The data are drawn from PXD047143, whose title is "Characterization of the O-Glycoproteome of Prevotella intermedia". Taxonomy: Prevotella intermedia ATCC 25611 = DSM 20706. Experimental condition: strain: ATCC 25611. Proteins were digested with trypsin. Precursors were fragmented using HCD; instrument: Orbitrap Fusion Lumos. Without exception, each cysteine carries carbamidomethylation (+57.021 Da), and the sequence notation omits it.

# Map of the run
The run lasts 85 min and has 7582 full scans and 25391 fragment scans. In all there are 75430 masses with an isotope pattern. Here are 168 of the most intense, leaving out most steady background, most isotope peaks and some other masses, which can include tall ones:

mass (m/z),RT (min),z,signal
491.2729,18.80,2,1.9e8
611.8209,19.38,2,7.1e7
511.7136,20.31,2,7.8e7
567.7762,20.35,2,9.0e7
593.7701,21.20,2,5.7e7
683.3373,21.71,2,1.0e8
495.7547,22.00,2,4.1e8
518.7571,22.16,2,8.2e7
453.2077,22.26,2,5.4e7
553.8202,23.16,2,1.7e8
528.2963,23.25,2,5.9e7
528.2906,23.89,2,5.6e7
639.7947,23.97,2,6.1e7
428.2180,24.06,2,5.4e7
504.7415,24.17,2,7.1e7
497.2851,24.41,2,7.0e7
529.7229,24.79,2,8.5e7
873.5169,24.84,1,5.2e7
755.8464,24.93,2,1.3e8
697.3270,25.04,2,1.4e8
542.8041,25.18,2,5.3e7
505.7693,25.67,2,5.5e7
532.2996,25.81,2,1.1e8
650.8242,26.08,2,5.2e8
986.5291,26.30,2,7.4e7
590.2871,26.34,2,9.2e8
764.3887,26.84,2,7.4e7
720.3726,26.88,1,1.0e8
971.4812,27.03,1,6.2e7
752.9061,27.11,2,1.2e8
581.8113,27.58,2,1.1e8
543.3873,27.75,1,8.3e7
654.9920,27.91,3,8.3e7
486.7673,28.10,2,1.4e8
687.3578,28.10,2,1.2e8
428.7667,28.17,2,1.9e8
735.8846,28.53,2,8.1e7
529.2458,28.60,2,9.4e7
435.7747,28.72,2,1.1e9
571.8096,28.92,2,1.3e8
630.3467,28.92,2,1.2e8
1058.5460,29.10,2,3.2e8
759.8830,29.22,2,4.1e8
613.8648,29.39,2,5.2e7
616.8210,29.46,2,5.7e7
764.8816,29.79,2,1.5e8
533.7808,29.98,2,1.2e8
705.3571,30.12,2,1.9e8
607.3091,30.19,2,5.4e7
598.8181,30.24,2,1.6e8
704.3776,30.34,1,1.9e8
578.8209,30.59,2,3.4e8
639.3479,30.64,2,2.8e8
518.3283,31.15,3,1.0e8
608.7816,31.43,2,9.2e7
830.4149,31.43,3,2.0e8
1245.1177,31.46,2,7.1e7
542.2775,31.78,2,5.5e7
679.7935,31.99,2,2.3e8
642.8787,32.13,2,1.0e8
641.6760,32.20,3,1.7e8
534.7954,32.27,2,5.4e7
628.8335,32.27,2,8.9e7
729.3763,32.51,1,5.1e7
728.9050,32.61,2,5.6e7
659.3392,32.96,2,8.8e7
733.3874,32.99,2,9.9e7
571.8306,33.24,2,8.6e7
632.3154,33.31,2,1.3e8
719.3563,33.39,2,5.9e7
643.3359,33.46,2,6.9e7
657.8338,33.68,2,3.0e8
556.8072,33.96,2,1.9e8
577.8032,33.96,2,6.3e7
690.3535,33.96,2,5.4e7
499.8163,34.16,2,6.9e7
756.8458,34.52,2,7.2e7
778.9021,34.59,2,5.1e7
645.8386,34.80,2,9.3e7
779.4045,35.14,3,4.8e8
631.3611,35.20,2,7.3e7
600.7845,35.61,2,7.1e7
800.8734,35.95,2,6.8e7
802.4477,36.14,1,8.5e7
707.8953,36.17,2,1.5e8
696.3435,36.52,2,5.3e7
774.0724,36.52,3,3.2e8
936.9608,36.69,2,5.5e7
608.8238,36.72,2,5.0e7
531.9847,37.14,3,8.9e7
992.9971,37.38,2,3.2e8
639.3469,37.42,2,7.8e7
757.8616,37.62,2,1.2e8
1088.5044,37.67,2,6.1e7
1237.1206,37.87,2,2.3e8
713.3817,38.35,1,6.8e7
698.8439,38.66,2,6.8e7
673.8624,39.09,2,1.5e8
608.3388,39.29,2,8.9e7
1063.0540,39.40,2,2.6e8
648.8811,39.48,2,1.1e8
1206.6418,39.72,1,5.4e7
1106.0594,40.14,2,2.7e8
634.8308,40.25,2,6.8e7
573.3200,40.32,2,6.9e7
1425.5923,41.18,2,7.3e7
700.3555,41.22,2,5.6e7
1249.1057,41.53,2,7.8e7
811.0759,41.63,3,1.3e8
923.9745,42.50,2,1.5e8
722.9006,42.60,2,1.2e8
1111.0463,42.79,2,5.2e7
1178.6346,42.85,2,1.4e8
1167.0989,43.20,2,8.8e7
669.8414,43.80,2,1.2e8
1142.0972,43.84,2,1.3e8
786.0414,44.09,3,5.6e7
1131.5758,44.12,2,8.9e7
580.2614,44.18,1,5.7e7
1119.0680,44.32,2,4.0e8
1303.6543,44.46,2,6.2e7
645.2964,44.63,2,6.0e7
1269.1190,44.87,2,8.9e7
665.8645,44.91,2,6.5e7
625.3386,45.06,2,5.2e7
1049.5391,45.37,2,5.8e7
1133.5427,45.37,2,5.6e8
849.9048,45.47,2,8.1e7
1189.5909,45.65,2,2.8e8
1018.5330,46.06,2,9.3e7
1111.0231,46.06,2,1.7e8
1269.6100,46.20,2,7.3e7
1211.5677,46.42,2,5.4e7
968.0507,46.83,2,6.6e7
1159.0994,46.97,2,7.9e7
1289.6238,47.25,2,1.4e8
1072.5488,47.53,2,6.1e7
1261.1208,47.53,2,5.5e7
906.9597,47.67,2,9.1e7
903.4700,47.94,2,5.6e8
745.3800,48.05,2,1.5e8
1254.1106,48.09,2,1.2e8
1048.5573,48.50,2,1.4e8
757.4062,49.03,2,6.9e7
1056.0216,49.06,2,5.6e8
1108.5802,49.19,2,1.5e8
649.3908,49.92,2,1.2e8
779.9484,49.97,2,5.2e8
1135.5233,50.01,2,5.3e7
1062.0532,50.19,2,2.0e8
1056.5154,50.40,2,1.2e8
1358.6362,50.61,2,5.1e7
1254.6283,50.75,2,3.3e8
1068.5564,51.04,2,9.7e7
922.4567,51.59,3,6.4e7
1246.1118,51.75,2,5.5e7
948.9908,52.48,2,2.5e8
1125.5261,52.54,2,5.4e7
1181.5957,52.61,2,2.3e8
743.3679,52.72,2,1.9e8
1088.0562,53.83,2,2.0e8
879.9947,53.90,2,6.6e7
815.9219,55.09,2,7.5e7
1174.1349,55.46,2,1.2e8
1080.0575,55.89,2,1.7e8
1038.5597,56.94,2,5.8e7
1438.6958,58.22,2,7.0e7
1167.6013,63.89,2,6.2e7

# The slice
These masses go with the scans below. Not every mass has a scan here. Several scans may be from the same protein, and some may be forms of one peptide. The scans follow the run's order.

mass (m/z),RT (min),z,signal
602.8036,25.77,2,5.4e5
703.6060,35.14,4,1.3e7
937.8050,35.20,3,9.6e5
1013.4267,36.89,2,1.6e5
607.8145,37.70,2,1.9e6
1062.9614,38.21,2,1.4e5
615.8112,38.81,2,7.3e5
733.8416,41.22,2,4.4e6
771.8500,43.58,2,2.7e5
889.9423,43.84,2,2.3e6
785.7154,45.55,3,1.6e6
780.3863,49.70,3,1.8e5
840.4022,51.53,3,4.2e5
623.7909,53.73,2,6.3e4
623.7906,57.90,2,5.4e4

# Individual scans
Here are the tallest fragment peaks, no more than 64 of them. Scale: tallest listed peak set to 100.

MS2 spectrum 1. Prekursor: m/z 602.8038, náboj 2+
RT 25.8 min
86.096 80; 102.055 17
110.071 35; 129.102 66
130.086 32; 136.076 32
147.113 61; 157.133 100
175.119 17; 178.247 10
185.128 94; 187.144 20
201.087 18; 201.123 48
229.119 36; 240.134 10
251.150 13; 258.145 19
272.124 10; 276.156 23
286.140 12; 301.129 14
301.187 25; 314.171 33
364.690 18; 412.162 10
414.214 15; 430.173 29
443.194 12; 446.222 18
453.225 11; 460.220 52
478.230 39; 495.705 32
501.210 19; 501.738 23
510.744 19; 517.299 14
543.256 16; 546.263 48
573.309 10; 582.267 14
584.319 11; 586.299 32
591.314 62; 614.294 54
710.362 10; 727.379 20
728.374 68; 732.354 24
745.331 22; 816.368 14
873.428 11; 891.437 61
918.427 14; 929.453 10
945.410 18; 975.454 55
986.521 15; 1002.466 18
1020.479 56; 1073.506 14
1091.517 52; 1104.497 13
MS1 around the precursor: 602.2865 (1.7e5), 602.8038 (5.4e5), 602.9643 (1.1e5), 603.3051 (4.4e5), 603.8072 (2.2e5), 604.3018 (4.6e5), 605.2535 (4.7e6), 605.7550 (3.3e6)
Peptide: LAEYHLW(ox)EK (prob. 90%)
Identified fragments:
m/z 157.133: a(2)
m/z 185.128: b(2)
m/z 86.096: L/I immonium
m/z 728.374: y(5)
m/z 129.102: y(1)-H2O
m/z 591.314: y(4)
m/z 147.113: y(1)
m/z 891.437: y(6)
m/z 1020.479: y(7)
m/z 614.294: b(5)
m/z 460.220: y(3)-H2O
m/z 1091.517: y(8)
m/z 546.263: y(8)^2
m/z 478.230: y(3)
m/z 110.071: H immonium
m/z 314.171: b(3)
m/z 586.299: a(5)
m/z 130.086: y(1)-NH3
m/z 136.076: Y immonium
m/z 430.173: int(EYH)
m/z 501.738: y(7)-H2O^2
m/z 276.156: y(2)
m/z 727.379: b(6)
m/z 501.210: int(AEYH)
m/z 510.744: y(7)^2
m/z 258.145: y(2)-H2O
m/z 364.690: y(5)^2
m/z 201.087: int(AE)
m/z 446.222: y(6)^2
m/z 1002.466: y(7)-H2O
m/z 102.055: E immonium
m/z 543.256: int(EYHL)
m/z 414.214: int(YHL)
m/z 301.129: int(YH)
m/z 1073.506: y(8)-H2O
m/z 582.267: int(HLW(ox)E)
m/z 251.150: int(HL)
m/z 873.428: y(6)-H2O
m/z 453.225: int(HLW(ox))
m/z 573.309: y(4)-H2O
m/z 710.362: y(5)-H2O
m/z 929.453: b(7)
m/z 412.162: int(EYH-H2O)

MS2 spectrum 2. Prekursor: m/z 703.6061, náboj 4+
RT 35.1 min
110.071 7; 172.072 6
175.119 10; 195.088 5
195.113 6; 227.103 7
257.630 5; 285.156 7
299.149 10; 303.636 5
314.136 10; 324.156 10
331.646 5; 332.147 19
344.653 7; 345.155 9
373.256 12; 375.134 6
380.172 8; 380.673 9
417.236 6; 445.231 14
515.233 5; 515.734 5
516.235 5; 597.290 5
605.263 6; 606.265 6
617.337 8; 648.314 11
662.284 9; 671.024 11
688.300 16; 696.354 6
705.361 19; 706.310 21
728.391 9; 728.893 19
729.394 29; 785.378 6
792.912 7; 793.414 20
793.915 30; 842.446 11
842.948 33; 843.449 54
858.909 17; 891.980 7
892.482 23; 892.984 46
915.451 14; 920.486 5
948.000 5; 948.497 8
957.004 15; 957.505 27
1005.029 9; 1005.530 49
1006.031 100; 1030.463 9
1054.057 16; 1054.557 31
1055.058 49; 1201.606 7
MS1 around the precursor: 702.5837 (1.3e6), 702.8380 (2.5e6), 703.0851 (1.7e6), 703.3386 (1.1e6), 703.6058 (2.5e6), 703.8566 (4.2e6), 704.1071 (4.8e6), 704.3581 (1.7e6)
Peptide: HGHICTPPEVVEVRPQVLDCDVVR (prob. 99%)
Identified fragments:
m/z 706.310: b(6)
m/z 332.147: b(3)
m/z 688.300: b(6)-H2O
m/z 445.231: b(4)
m/z 373.256: y(3)
m/z 648.314: y(5)
m/z 842.446: y(14)^2
m/z 175.119: y(1)
m/z 314.136: b(3)-H2O
m/z 1005.029: y(17)^2
m/z 728.391: y(12)^2
m/z 344.653: b(6)-H2O^2
m/z 110.071: H immonium
m/z 792.912: y(13)^2
m/z 891.980: y(15)^2
m/z 417.236: a(4)
m/z 605.263: b(5)
m/z 516.235: b(9)^2 13C2
m/z 515.734: b(9)^2 13C
m/z 195.088: b(2)
m/z 515.233: b(9)^2

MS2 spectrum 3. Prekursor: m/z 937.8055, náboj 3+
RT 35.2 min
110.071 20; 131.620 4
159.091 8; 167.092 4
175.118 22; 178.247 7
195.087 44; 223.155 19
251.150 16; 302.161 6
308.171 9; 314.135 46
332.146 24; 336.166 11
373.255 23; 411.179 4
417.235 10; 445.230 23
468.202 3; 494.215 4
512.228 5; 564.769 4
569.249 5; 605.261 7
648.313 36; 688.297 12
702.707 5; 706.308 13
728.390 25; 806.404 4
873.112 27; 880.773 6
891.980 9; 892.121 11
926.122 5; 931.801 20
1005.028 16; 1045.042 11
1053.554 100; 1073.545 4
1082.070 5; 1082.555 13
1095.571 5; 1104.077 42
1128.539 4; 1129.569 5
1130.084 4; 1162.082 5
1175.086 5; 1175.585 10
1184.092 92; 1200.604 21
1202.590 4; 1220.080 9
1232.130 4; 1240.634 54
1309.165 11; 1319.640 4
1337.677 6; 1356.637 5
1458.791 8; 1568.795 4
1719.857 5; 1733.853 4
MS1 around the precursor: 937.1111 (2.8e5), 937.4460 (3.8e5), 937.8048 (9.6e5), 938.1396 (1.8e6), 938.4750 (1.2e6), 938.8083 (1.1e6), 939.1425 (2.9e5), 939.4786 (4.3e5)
The same neutral mass as scan 2, in a different charge state and at about the same time. The peaks in common include that scan's b(5), b(6), y(1), y(3), y(5), y(12)^2, y(15)^2 and y(17)^2.
Peptide: HGHICTPPEVVEVRPQVLDCDVVR (prob. 99%)
Identified fragments:
m/z 1053.554: y(18)^2
m/z 1184.092: y(20)^2
m/z 1240.634: y(21)^2
m/z 314.135: b(3)-H2O
m/z 195.087: b(2)
m/z 1104.077: y(19)^2
m/z 648.313: y(5)
m/z 873.112: y(22)^3
m/z 728.390: y(12)^2
m/z 332.146: b(3)
m/z 373.255: y(3)
m/z 445.230: b(4)
m/z 175.118: y(1)
m/z 1200.604: y(10)
m/z 110.071: H immonium
m/z 931.801: prec-H2O^3
m/z 223.155: int(HI-CO)
m/z 1005.028: y(17)^2
m/z 251.150: int(HI)
m/z 1082.555: b(19)^2
m/z 706.308: b(6)
m/z 688.297: b(6)-H2O
m/z 1045.042: y(18)-NH3^2
m/z 1309.165: y(22)^2
m/z 892.121: y(23)^3
m/z 1175.585: y(20)-NH3^2
m/z 417.235: a(4)
m/z 308.171: int(GHI)
m/z 891.980: y(15)^2
m/z 1220.080: b(21)^2
m/z 605.261: b(5)
m/z 1337.677: y(23)^2
m/z 1356.637: b(12)
m/z 1175.086: y(20)-H2O^2
m/z 512.228: int(HICT)
m/z 1095.571: y(19)-NH3^2
m/z 411.179: int(HIC)
m/z 167.092: a(2)
m/z 564.769: b(10)^2
m/z 1232.130: y(21)-NH3^2
m/z 1073.545: b(19)-H2O^2
m/z 806.404: b(14)^2
m/z 468.202: int(GHIC)

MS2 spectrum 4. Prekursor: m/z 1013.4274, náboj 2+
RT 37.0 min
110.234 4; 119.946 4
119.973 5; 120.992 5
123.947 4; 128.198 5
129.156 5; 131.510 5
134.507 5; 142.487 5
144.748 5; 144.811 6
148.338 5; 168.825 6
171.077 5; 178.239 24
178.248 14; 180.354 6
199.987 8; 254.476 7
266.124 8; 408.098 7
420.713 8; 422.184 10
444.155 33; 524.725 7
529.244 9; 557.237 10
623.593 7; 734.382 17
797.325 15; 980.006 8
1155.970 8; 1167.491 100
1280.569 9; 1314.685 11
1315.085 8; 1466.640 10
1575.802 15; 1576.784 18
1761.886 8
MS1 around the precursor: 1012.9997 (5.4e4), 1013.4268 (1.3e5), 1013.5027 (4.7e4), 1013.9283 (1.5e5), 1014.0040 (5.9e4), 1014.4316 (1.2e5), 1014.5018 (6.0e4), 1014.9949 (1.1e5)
Peptide: STNPCGEIPLCPYDSCR (prob. 90%)
Identified fragments:
m/z 1167.491: y(9)
m/z 444.155: int(PCGE)
m/z 797.325: y(6)
m/z 422.184: y(3)
m/z 1466.640: y(12)
m/z 557.237: int(PCGEI)
m/z 1280.569: y(10)
m/z 171.077: b(2)-H2O

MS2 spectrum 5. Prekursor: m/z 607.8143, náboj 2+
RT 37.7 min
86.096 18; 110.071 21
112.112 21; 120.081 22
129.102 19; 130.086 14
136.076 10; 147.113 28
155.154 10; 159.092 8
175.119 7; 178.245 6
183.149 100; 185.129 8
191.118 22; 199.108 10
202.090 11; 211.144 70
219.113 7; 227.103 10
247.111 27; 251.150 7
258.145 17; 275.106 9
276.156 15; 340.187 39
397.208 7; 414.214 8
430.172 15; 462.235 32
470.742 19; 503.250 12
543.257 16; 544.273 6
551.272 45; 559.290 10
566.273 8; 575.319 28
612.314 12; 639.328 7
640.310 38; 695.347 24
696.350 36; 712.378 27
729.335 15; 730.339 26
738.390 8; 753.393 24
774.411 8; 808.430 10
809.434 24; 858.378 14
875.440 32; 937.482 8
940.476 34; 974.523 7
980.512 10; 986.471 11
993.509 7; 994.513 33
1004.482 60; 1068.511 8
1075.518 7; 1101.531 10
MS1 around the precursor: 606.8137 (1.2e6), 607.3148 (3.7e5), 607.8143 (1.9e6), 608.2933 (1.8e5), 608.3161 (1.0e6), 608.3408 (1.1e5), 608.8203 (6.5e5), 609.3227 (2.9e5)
Peptide: (+26)-LAEYHLWEK (prob. 70%)
Identified fragments:
m/z 183.149: a(2)
m/z 211.144: b(2)
m/z 1004.482: y(7)
m/z 340.187: b(3)
m/z 640.310: b(5)
m/z 875.440: y(6)
m/z 462.235: y(3)
m/z 575.319: y(4)
m/z 147.113: y(1)
m/z 712.378: y(5)
m/z 753.393: b(6)
m/z 695.347: y(5)-NH3
m/z 110.071: H immonium
m/z 112.112: a(1)
m/z 129.102: y(1)-H2O
m/z 86.096: L/I immonium
m/z 258.145: y(2)-H2O
m/z 543.257: int(EYHL)
m/z 276.156: y(2)
m/z 430.172: int(EYH)
m/z 130.086: y(1)-NH3
m/z 612.314: a(5)
m/z 503.250: b(4)
m/z 986.471: y(7)-H2O
m/z 136.076: Y immonium
m/z 414.214: int(YHL)
m/z 1068.511: b(8)
m/z 566.273: int(HLWE)
m/z 159.092: W immonium
m/z 1075.518: y(8)
m/z 251.150: int(HL)

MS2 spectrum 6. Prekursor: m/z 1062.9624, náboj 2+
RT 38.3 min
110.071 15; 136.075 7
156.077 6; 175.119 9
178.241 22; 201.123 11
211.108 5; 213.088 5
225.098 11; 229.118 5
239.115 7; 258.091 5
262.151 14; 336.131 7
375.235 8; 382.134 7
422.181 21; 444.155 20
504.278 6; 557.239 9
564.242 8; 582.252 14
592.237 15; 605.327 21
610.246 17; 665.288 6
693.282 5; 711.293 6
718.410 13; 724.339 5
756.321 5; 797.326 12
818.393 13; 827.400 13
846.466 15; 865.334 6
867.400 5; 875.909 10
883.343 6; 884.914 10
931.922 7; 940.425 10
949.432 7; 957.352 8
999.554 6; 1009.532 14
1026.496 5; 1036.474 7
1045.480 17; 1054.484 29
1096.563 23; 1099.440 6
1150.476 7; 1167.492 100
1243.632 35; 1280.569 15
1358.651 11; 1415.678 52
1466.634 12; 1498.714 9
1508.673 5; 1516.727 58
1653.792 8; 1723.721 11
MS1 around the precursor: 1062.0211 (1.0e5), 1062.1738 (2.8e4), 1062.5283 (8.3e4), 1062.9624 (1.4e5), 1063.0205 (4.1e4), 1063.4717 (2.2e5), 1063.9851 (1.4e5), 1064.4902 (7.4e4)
Relative to scan 4, the neutral mass is about 99.07 Da heavier. The peaks in common include scan 4's y(3), y(6), y(9), y(10) and y(12).
Peptide: VSTNPCGEIPLCPYDSCR (prob. 90%)
Identified fragments:
m/z 1167.492: y(9)
m/z 422.181: y(3)
m/z 444.155: int(PCGE)
m/z 1280.569: y(10)
m/z 797.326: y(6)
m/z 1466.634: y(12)
m/z 1723.721: y(14)
m/z 940.425: b(9)-H2O
m/z 557.239: int(PCGEI)
m/z 175.119: y(1)
m/z 957.352: y(7)
m/z 1150.476: y(9)-NH3
m/z 136.075: Y immonium

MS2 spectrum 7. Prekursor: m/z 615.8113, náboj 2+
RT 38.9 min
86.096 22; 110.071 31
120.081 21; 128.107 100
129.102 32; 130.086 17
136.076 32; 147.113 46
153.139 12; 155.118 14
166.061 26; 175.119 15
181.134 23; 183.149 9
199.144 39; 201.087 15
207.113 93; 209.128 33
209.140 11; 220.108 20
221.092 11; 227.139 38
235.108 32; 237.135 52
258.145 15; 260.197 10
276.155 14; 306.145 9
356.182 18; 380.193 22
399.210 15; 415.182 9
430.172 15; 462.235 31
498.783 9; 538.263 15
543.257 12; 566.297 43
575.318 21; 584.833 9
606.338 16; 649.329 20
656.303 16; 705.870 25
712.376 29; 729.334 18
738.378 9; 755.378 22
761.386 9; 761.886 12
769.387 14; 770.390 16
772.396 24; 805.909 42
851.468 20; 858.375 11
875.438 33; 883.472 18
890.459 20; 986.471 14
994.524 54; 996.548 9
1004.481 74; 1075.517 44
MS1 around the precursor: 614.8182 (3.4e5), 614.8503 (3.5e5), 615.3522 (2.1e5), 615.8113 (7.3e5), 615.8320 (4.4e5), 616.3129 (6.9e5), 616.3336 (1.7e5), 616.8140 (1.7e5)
Peptide: (ac)-LAEYHLWEK (prob. 85%)
Identified fragments:
m/z 128.107: a(1)
m/z 1004.481: y(7)
m/z 147.113: y(1)
m/z 1075.517: y(8)
m/z 199.144: a(2)
m/z 227.139: b(2)
m/z 875.438: y(6)
m/z 209.128: b(2)-H2O
m/z 136.076: Y immonium
m/z 129.102: y(1)-H2O
m/z 462.235: y(3)
m/z 110.071: H immonium
m/z 712.376: y(5)
m/z 86.096: L/I immonium
m/z 575.318: y(4)
m/z 356.182: b(3)
m/z 130.086: y(1)-NH3
m/z 656.303: b(5)
m/z 201.087: int(AE)
m/z 430.172: int(EYH)
m/z 258.145: y(2)-H2O
m/z 538.263: y(8)^2
m/z 986.471: y(7)-H2O
m/z 276.155: y(2)
m/z 769.387: b(6)
m/z 543.257: int(EYHL)

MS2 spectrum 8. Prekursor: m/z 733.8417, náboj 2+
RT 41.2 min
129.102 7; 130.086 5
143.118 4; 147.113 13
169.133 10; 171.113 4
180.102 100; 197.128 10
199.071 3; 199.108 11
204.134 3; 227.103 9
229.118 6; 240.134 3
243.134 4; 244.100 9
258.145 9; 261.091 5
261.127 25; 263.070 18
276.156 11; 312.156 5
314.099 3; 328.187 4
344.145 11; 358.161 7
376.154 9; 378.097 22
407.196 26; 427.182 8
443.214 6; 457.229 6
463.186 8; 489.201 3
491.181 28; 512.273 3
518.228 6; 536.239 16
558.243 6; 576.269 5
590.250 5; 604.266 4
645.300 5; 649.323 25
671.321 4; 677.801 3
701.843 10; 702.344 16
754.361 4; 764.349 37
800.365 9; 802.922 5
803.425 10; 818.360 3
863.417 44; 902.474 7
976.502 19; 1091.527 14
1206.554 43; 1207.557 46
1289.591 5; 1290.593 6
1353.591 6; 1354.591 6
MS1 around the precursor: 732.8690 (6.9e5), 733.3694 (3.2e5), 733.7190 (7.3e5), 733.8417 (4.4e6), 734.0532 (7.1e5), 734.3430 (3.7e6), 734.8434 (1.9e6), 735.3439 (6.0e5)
Peptide: IM(ox)DDIVDLEMEK (prob. 99%)
Identified fragments:
m/z 1207.557: y(10) 13C
m/z 863.417: y(7)
m/z 1206.554: y(10)
m/z 764.349: y(6)
m/z 491.181: b(4)
m/z 407.196: y(3)
m/z 649.323: y(5)
m/z 261.127: b(2)
m/z 378.097: int(M(ox)DD)
m/z 976.502: y(8)
m/z 263.070: int(M(ox)D)
m/z 536.239: y(4)
m/z 702.344: prec-CH4SO^2 13C
m/z 1091.527: y(9)
m/z 147.113: y(1)
m/z 344.145: int(DDI)
m/z 276.156: y(2)
m/z 701.843: prec-CH4SO^2
m/z 197.128: b(2)-CH4SO
m/z 376.154: b(3)
m/z 258.145: y(2)-H2O
m/z 427.182: b(4)-CH4SO
m/z 463.186: a(4)
m/z 129.102: y(1)-H2O
m/z 358.161: int(DLE)
m/z 457.229: int(VDLE)
m/z 1354.591: y(11) 13C
m/z 1290.593: y(11)-CH4SO 13C
m/z 518.228: y(4)-H2O
m/z 443.214: int(DDIV)
m/z 229.118: int(DI)
m/z 1353.591: y(11)
m/z 1289.591: y(11)-CH4SO
m/z 130.086: y(1)-NH3
m/z 576.269: a(5)
m/z 261.091: int(EM)
m/z 312.156: b(3)-CH4SO
m/z 328.187: int(DIV)
m/z 754.361: b(7)-CH4SO
m/z 604.266: b(5)
m/z 243.134: int(LE)
m/z 489.201: int(DLEM)
m/z 818.360: b(7)

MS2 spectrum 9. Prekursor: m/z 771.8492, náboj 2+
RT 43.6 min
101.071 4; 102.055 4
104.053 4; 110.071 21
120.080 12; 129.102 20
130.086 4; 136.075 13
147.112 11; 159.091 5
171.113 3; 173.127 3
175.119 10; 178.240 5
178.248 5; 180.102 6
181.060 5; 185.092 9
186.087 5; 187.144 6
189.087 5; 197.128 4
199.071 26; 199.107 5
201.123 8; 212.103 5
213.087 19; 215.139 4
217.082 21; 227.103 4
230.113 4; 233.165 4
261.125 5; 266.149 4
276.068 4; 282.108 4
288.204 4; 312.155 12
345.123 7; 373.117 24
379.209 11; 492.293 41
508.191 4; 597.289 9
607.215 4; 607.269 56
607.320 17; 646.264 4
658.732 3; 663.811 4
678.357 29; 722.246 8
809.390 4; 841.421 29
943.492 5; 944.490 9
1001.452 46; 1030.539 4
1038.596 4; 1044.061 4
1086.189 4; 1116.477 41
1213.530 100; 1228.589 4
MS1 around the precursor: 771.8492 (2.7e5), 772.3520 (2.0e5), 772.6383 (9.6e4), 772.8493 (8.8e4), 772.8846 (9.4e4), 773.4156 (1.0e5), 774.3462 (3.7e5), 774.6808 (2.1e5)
Peptide: ESLPDCYADLGFR (prob. 99%)
Identified fragments:
m/z 1213.530: y(10)
m/z 607.269: y(10)^2
m/z 1001.452: y(8)
m/z 492.293: y(4)
m/z 1116.477: y(9)
m/z 678.357: y(6)
m/z 841.421: y(7)
m/z 199.071: b(2)-H2O
m/z 373.117: int(PDC)
m/z 217.082: b(2)
m/z 213.087: int(PD)
m/z 607.320: y(5)
m/z 136.075: Y immonium
m/z 312.155: b(3)-H2O
m/z 120.080: F immonium
m/z 379.209: y(3)
m/z 175.119: y(1)
m/z 185.092: int(PD-CO)
m/z 722.246: int(PDCYAD)
m/z 201.123: int(SL)
m/z 189.087: a(2)
m/z 663.811: y(11)^2
m/z 607.215: int(PDCYA)
m/z 102.055: a(1)
m/z 171.113: int(LG)
m/z 173.127: int(SL-CO)

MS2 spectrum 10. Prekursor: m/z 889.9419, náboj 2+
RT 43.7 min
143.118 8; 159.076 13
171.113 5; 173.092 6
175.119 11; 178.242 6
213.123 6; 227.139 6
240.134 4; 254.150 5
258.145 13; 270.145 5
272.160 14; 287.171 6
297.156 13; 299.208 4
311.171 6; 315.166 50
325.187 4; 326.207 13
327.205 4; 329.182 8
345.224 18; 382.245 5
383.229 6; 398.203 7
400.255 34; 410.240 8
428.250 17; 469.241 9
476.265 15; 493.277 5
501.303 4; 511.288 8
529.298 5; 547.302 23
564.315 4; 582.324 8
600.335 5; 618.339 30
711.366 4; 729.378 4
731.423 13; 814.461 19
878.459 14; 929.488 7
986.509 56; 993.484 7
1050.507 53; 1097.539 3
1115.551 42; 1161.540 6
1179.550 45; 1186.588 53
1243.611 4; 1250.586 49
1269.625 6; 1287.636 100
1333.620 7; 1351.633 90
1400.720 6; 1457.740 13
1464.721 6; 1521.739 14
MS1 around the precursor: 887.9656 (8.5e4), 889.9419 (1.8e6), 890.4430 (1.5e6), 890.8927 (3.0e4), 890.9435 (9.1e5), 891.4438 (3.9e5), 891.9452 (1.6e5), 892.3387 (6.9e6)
Peptide: TGVGITAEGDM(ox)IAAMGLR (prob. 99%)
Identified fragments:
m/z 1287.636: y(13)-CH4SO
m/z 1351.633: y(13)
m/z 986.509: y(10)-CH4SO
m/z 1186.588: y(12)-CH4SO
m/z 1050.507: y(10)
m/z 315.166: b(4)
m/z 1250.586: y(12)
m/z 1179.550: y(11)
m/z 1115.551: y(11)-CH4SO
m/z 400.255: a(5)
m/z 618.339: y(6)
m/z 547.302: y(5)
m/z 814.461: y(8)-CH4SO
m/z 345.224: y(3)
m/z 428.250: b(5)
m/z 476.265: y(4)
m/z 272.160: int(GIT)
m/z 878.459: y(8)
m/z 1521.739: y(15)
m/z 1457.740: y(15)-CH4SO
m/z 297.156: b(4)-H2O
m/z 258.145: b(3)
m/z 731.423: y(7)
m/z 159.076: b(2)
m/z 175.119: y(1)
m/z 143.118: int(GI-CO)
m/z 410.240: b(5)-H2O
m/z 582.324: b(7)-H2O
m/z 511.288: b(6)-H2O
m/z 929.488: y(9)-CH4SO
m/z 993.484: y(9)
m/z 1333.620: y(13)-H2O
m/z 287.171: a(4)
m/z 1400.720: y(14)-CH4SO
m/z 1464.721: y(14)
m/z 1161.540: b(12)
m/z 173.092: int(TA)
m/z 254.150: int(GIT-H2O)
m/z 171.113: int(GI)
m/z 600.335: b(7)
m/z 529.298: b(6)
m/z 711.366: b(8)-H2O
m/z 240.134: b(3)-H2O
m/z 327.205: int(GVGI)
m/z 729.378: b(8)
m/z 501.303: a(6)

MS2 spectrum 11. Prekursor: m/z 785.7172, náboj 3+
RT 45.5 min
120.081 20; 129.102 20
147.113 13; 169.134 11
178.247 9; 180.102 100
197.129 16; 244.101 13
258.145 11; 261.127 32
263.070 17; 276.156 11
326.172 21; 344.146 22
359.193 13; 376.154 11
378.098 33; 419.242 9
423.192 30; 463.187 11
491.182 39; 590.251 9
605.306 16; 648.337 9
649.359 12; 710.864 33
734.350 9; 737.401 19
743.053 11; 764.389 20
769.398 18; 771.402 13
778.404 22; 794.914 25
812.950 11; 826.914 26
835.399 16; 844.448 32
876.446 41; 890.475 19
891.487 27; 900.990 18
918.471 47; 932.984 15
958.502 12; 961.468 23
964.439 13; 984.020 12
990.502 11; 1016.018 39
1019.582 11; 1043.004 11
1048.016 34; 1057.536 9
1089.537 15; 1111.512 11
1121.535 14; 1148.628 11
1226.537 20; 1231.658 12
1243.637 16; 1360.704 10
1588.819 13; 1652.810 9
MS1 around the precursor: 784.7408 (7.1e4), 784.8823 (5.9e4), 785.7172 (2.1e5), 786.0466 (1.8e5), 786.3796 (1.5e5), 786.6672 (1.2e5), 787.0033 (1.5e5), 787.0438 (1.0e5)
Relative to scan 8, this peptide measures about 888.46 Da heavier. Shared peaks include scan 8's b(2), b(3), b(4), y(1) and y(2). Shifted by that mass: that scan's y(6) to 1652.810 (y(13) here).
Peptide: IM(ox)DDIVDLEM(diox)EKIELIMEK (prob. 60%); IM(ox)DDIVDLEMEKIELIM(diox)EK (prob. 30%)
The site of the modification is ambiguous.
Identified fragments, taking the likeliest candidate:
m/z 876.446: y(14)^2
m/z 491.182: b(4)
m/z 1048.016: y(17)^2
m/z 378.098: int(M(ox)DD)
m/z 261.127: b(2)
m/z 826.914: y(13)^2
m/z 344.146: int(DDI)
m/z 764.389: prec-CH4SO^3
m/z 129.102: y(1)-H2O
m/z 769.398: y(12)^2
m/z 197.129: b(2)-CH4SO
m/z 1089.537: y(18)-CH4SO^2
m/z 932.984: y(15)^2
m/z 1121.535: y(18)^2
m/z 147.113: y(1)
m/z 276.156: y(2)
m/z 990.502: y(16)^2
m/z 376.154: b(3)
m/z 258.145: y(2)-H2O
m/z 463.187: a(4)
m/z 1652.810: y(13)
m/z 648.337: y(10)^2

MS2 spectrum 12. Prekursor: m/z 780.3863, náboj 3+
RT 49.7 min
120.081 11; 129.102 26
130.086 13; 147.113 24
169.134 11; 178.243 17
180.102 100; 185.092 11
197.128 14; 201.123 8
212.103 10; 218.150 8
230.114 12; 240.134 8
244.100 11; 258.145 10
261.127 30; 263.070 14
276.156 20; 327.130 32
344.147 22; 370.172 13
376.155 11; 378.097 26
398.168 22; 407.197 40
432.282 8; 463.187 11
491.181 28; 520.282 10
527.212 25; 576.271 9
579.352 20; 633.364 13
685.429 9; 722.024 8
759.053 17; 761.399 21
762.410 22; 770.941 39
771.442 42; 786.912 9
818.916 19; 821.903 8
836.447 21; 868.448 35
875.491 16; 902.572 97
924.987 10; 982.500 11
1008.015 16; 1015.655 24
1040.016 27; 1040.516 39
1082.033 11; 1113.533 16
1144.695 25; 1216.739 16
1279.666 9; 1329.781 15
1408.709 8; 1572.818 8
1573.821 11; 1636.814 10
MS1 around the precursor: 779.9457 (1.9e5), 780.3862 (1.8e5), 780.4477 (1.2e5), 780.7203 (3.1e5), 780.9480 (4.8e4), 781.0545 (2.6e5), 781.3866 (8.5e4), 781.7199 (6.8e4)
Against scan 8, the neutral mass is about 872.47 Da heavier. The peaks in common include scan 8's b(2), b(3), b(4), y(1), y(2) and y(3). Moved by the same mass: scan 8's y(4) to 1408.709 (y(11) here), y(6) to 1636.814 (y(13) here).
Peptide: IM(ox)DDIVDLEM(ox)EKIELIMEK (prob. 99%)
Identified fragments:
m/z 407.197: y(3)
m/z 1040.516: y(17)^2 13C
m/z 868.448: y(14)^2
m/z 261.127: b(2)
m/z 491.181: b(4)
m/z 1040.016: y(17)^2
m/z 129.102: y(1)-H2O
m/z 378.097: int(M(ox)DD)
m/z 147.113: y(1)
m/z 762.410: y(6)
m/z 344.147: int(DDI)
m/z 761.399: y(12)^2
m/z 836.447: y(14)-CH4SO^2
m/z 276.156: y(2)
m/z 818.916: y(13)^2
m/z 759.053: prec-CH4SO^3
m/z 1113.533: y(18)^2
m/z 875.491: y(7)
m/z 1008.015: y(17)-CH4SO^2
m/z 197.128: b(2)-CH4SO
m/z 633.364: y(5)
m/z 130.086: y(1)-NH3
m/z 1573.821: y(13)-CH4SO 13C
m/z 982.500: y(16)^2
m/z 376.155: b(3)
m/z 463.187: a(4)
m/z 924.987: y(15)^2
m/z 520.282: y(4)
m/z 258.145: y(2)-H2O
m/z 1636.814: y(13)
m/z 786.912: y(13)-CH4SO^2
m/z 1279.666: y(10)
m/z 1572.818: y(13)-CH4SO
m/z 1408.709: y(11)
Likely co-fragmented peptide: QTNAEIPIIFLTAK (2+), giving y(2) 218.150, b(2) 230.114, y(4) 432.282, y(5) 579.352, y(8) 902.572, y(9) 1015.655, y(10) 1144.695, y(12) 1329.781

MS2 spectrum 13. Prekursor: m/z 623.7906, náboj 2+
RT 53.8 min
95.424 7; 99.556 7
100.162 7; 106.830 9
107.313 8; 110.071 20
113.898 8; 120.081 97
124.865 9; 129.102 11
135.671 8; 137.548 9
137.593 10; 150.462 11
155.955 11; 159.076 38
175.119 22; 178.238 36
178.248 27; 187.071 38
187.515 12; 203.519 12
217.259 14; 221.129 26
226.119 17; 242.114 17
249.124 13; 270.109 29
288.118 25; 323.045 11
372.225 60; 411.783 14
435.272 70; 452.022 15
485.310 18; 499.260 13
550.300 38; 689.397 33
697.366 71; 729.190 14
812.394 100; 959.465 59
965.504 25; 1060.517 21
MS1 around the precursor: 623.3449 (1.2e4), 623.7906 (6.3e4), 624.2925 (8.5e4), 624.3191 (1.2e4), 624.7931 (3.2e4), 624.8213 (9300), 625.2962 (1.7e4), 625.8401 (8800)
Peptide: DATFDFDLFR (prob. 99%)
Identified fragments:
m/z 812.394: y(6)
m/z 120.081: F immonium
m/z 697.366: y(5)
m/z 435.272: y(3)
m/z 959.465: y(7)
m/z 550.300: y(4)
m/z 159.076: a(2)
m/z 187.071: b(2)
m/z 270.109: b(3)-H2O
m/z 221.129: int(TF-CO)
m/z 288.118: b(3)
m/z 175.119: y(1)
m/z 1060.517: y(8)
m/z 249.124: int(TF)

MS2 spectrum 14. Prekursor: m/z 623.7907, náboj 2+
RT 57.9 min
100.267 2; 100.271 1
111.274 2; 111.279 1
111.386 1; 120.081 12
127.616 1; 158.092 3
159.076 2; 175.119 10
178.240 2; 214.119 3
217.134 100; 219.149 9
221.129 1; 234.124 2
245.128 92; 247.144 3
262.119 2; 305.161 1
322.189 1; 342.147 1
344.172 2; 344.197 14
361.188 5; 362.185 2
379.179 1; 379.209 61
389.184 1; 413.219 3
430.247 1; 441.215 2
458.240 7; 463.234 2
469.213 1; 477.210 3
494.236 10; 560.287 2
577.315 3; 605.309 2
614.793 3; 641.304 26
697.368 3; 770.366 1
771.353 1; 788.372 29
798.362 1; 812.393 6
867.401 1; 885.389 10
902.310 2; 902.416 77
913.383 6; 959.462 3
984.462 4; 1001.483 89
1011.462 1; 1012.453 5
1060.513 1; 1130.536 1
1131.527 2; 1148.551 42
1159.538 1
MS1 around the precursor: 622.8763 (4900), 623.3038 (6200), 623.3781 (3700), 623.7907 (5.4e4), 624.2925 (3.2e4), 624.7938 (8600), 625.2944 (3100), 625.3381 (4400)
The same precursor as scan 13, but 4 min later. Recurring here: that scan's y(1), y(5), y(6), y(7) and y(8).
Peptide: DATFDFDLFR (prob. 90%)
Identified fragments:
m/z 120.081: F immonium
m/z 175.119: y(1)
m/z 812.393: y(6)
m/z 959.462: y(7)
m/z 158.092: y(1)-NH3
m/z 697.368: y(5)
m/z 159.076: a(2)
m/z 1060.513: y(8)
m/z 305.161: y(2)-NH3
m/z 322.189: y(2)

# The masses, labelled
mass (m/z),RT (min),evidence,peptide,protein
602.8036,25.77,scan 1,LAEYHLW(ox)EK,Vitamin B12-dependent ribonucleotide reductase (A0A2D3NB63)
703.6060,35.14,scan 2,HGHICTPPEVVEVRPQVLDCDVVR,a variant or close relative of Vitamin B12-dependent ribonucleotide reductase (A0A2D3NB63)
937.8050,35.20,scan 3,HGHICTPPEVVEVRPQVLDCDVVR,a variant or close relative of Vitamin B12-dependent ribonucleotide reductase (A0A2D3NB63)
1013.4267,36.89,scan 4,STNPCGEIPLCPYDSCR,Vitamin B12-dependent ribonucleotide reductase (A0A2D3NB63)
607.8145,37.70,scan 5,(+26)-LAEYHLWEK (uncertain),"Vitamin B12-dependent ribonucleotide reductase (A0A2D3NB63), if the peptide is right"
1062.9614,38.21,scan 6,VSTNPCGEIPLCPYDSCR,Vitamin B12-dependent ribonucleotide reductase (A0A2D3NB63)
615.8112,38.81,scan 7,(ac)-LAEYHLWEK,Vitamin B12-dependent ribonucleotide reductase (A0A2D3NB63)
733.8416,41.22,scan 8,IM(ox)DDIVDLEMEK,Vitamin B12-dependent ribonucleotide reductase (A0A2D3NB63)
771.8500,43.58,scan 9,ESLPDCYADLGFR,Vitamin B12-dependent ribonucleotide reductase (A0A2D3NB63)
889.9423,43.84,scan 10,TGVGITAEGDM(ox)IAAMGLR,Vitamin B12-dependent ribonucleotide reductase (A0A2D3NB63)
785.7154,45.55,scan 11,IM(ox)DDIVDLEM(diox)EKIELIMEK (site uncertain),Vitamin B12-dependent ribonucleotide reductase (A0A2D3NB63)
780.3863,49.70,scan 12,IM(ox)DDIVDLEM(ox)EKIELIMEK,Vitamin B12-dependent ribonucleotide reductase (A0A2D3NB63)
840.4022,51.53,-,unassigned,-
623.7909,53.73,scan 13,DATFDFDLFR,Vitamin B12-dependent ribonucleotide reductase (A0A2D3NB63)
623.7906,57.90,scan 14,DATFDFDLFR,Vitamin B12-dependent ribonucleotide reductase (A0A2D3NB63)

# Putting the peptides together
- Scans 1, 2, 3, 4, 6, 7, 8, 9, 10, 11, 12, 13 and 14: 9 peptides of Vitamin B12-dependent ribonucleotide reductase (CTM50_05795, A0A2D3NB63) or of its close relatives. Scan 5 may belong here too.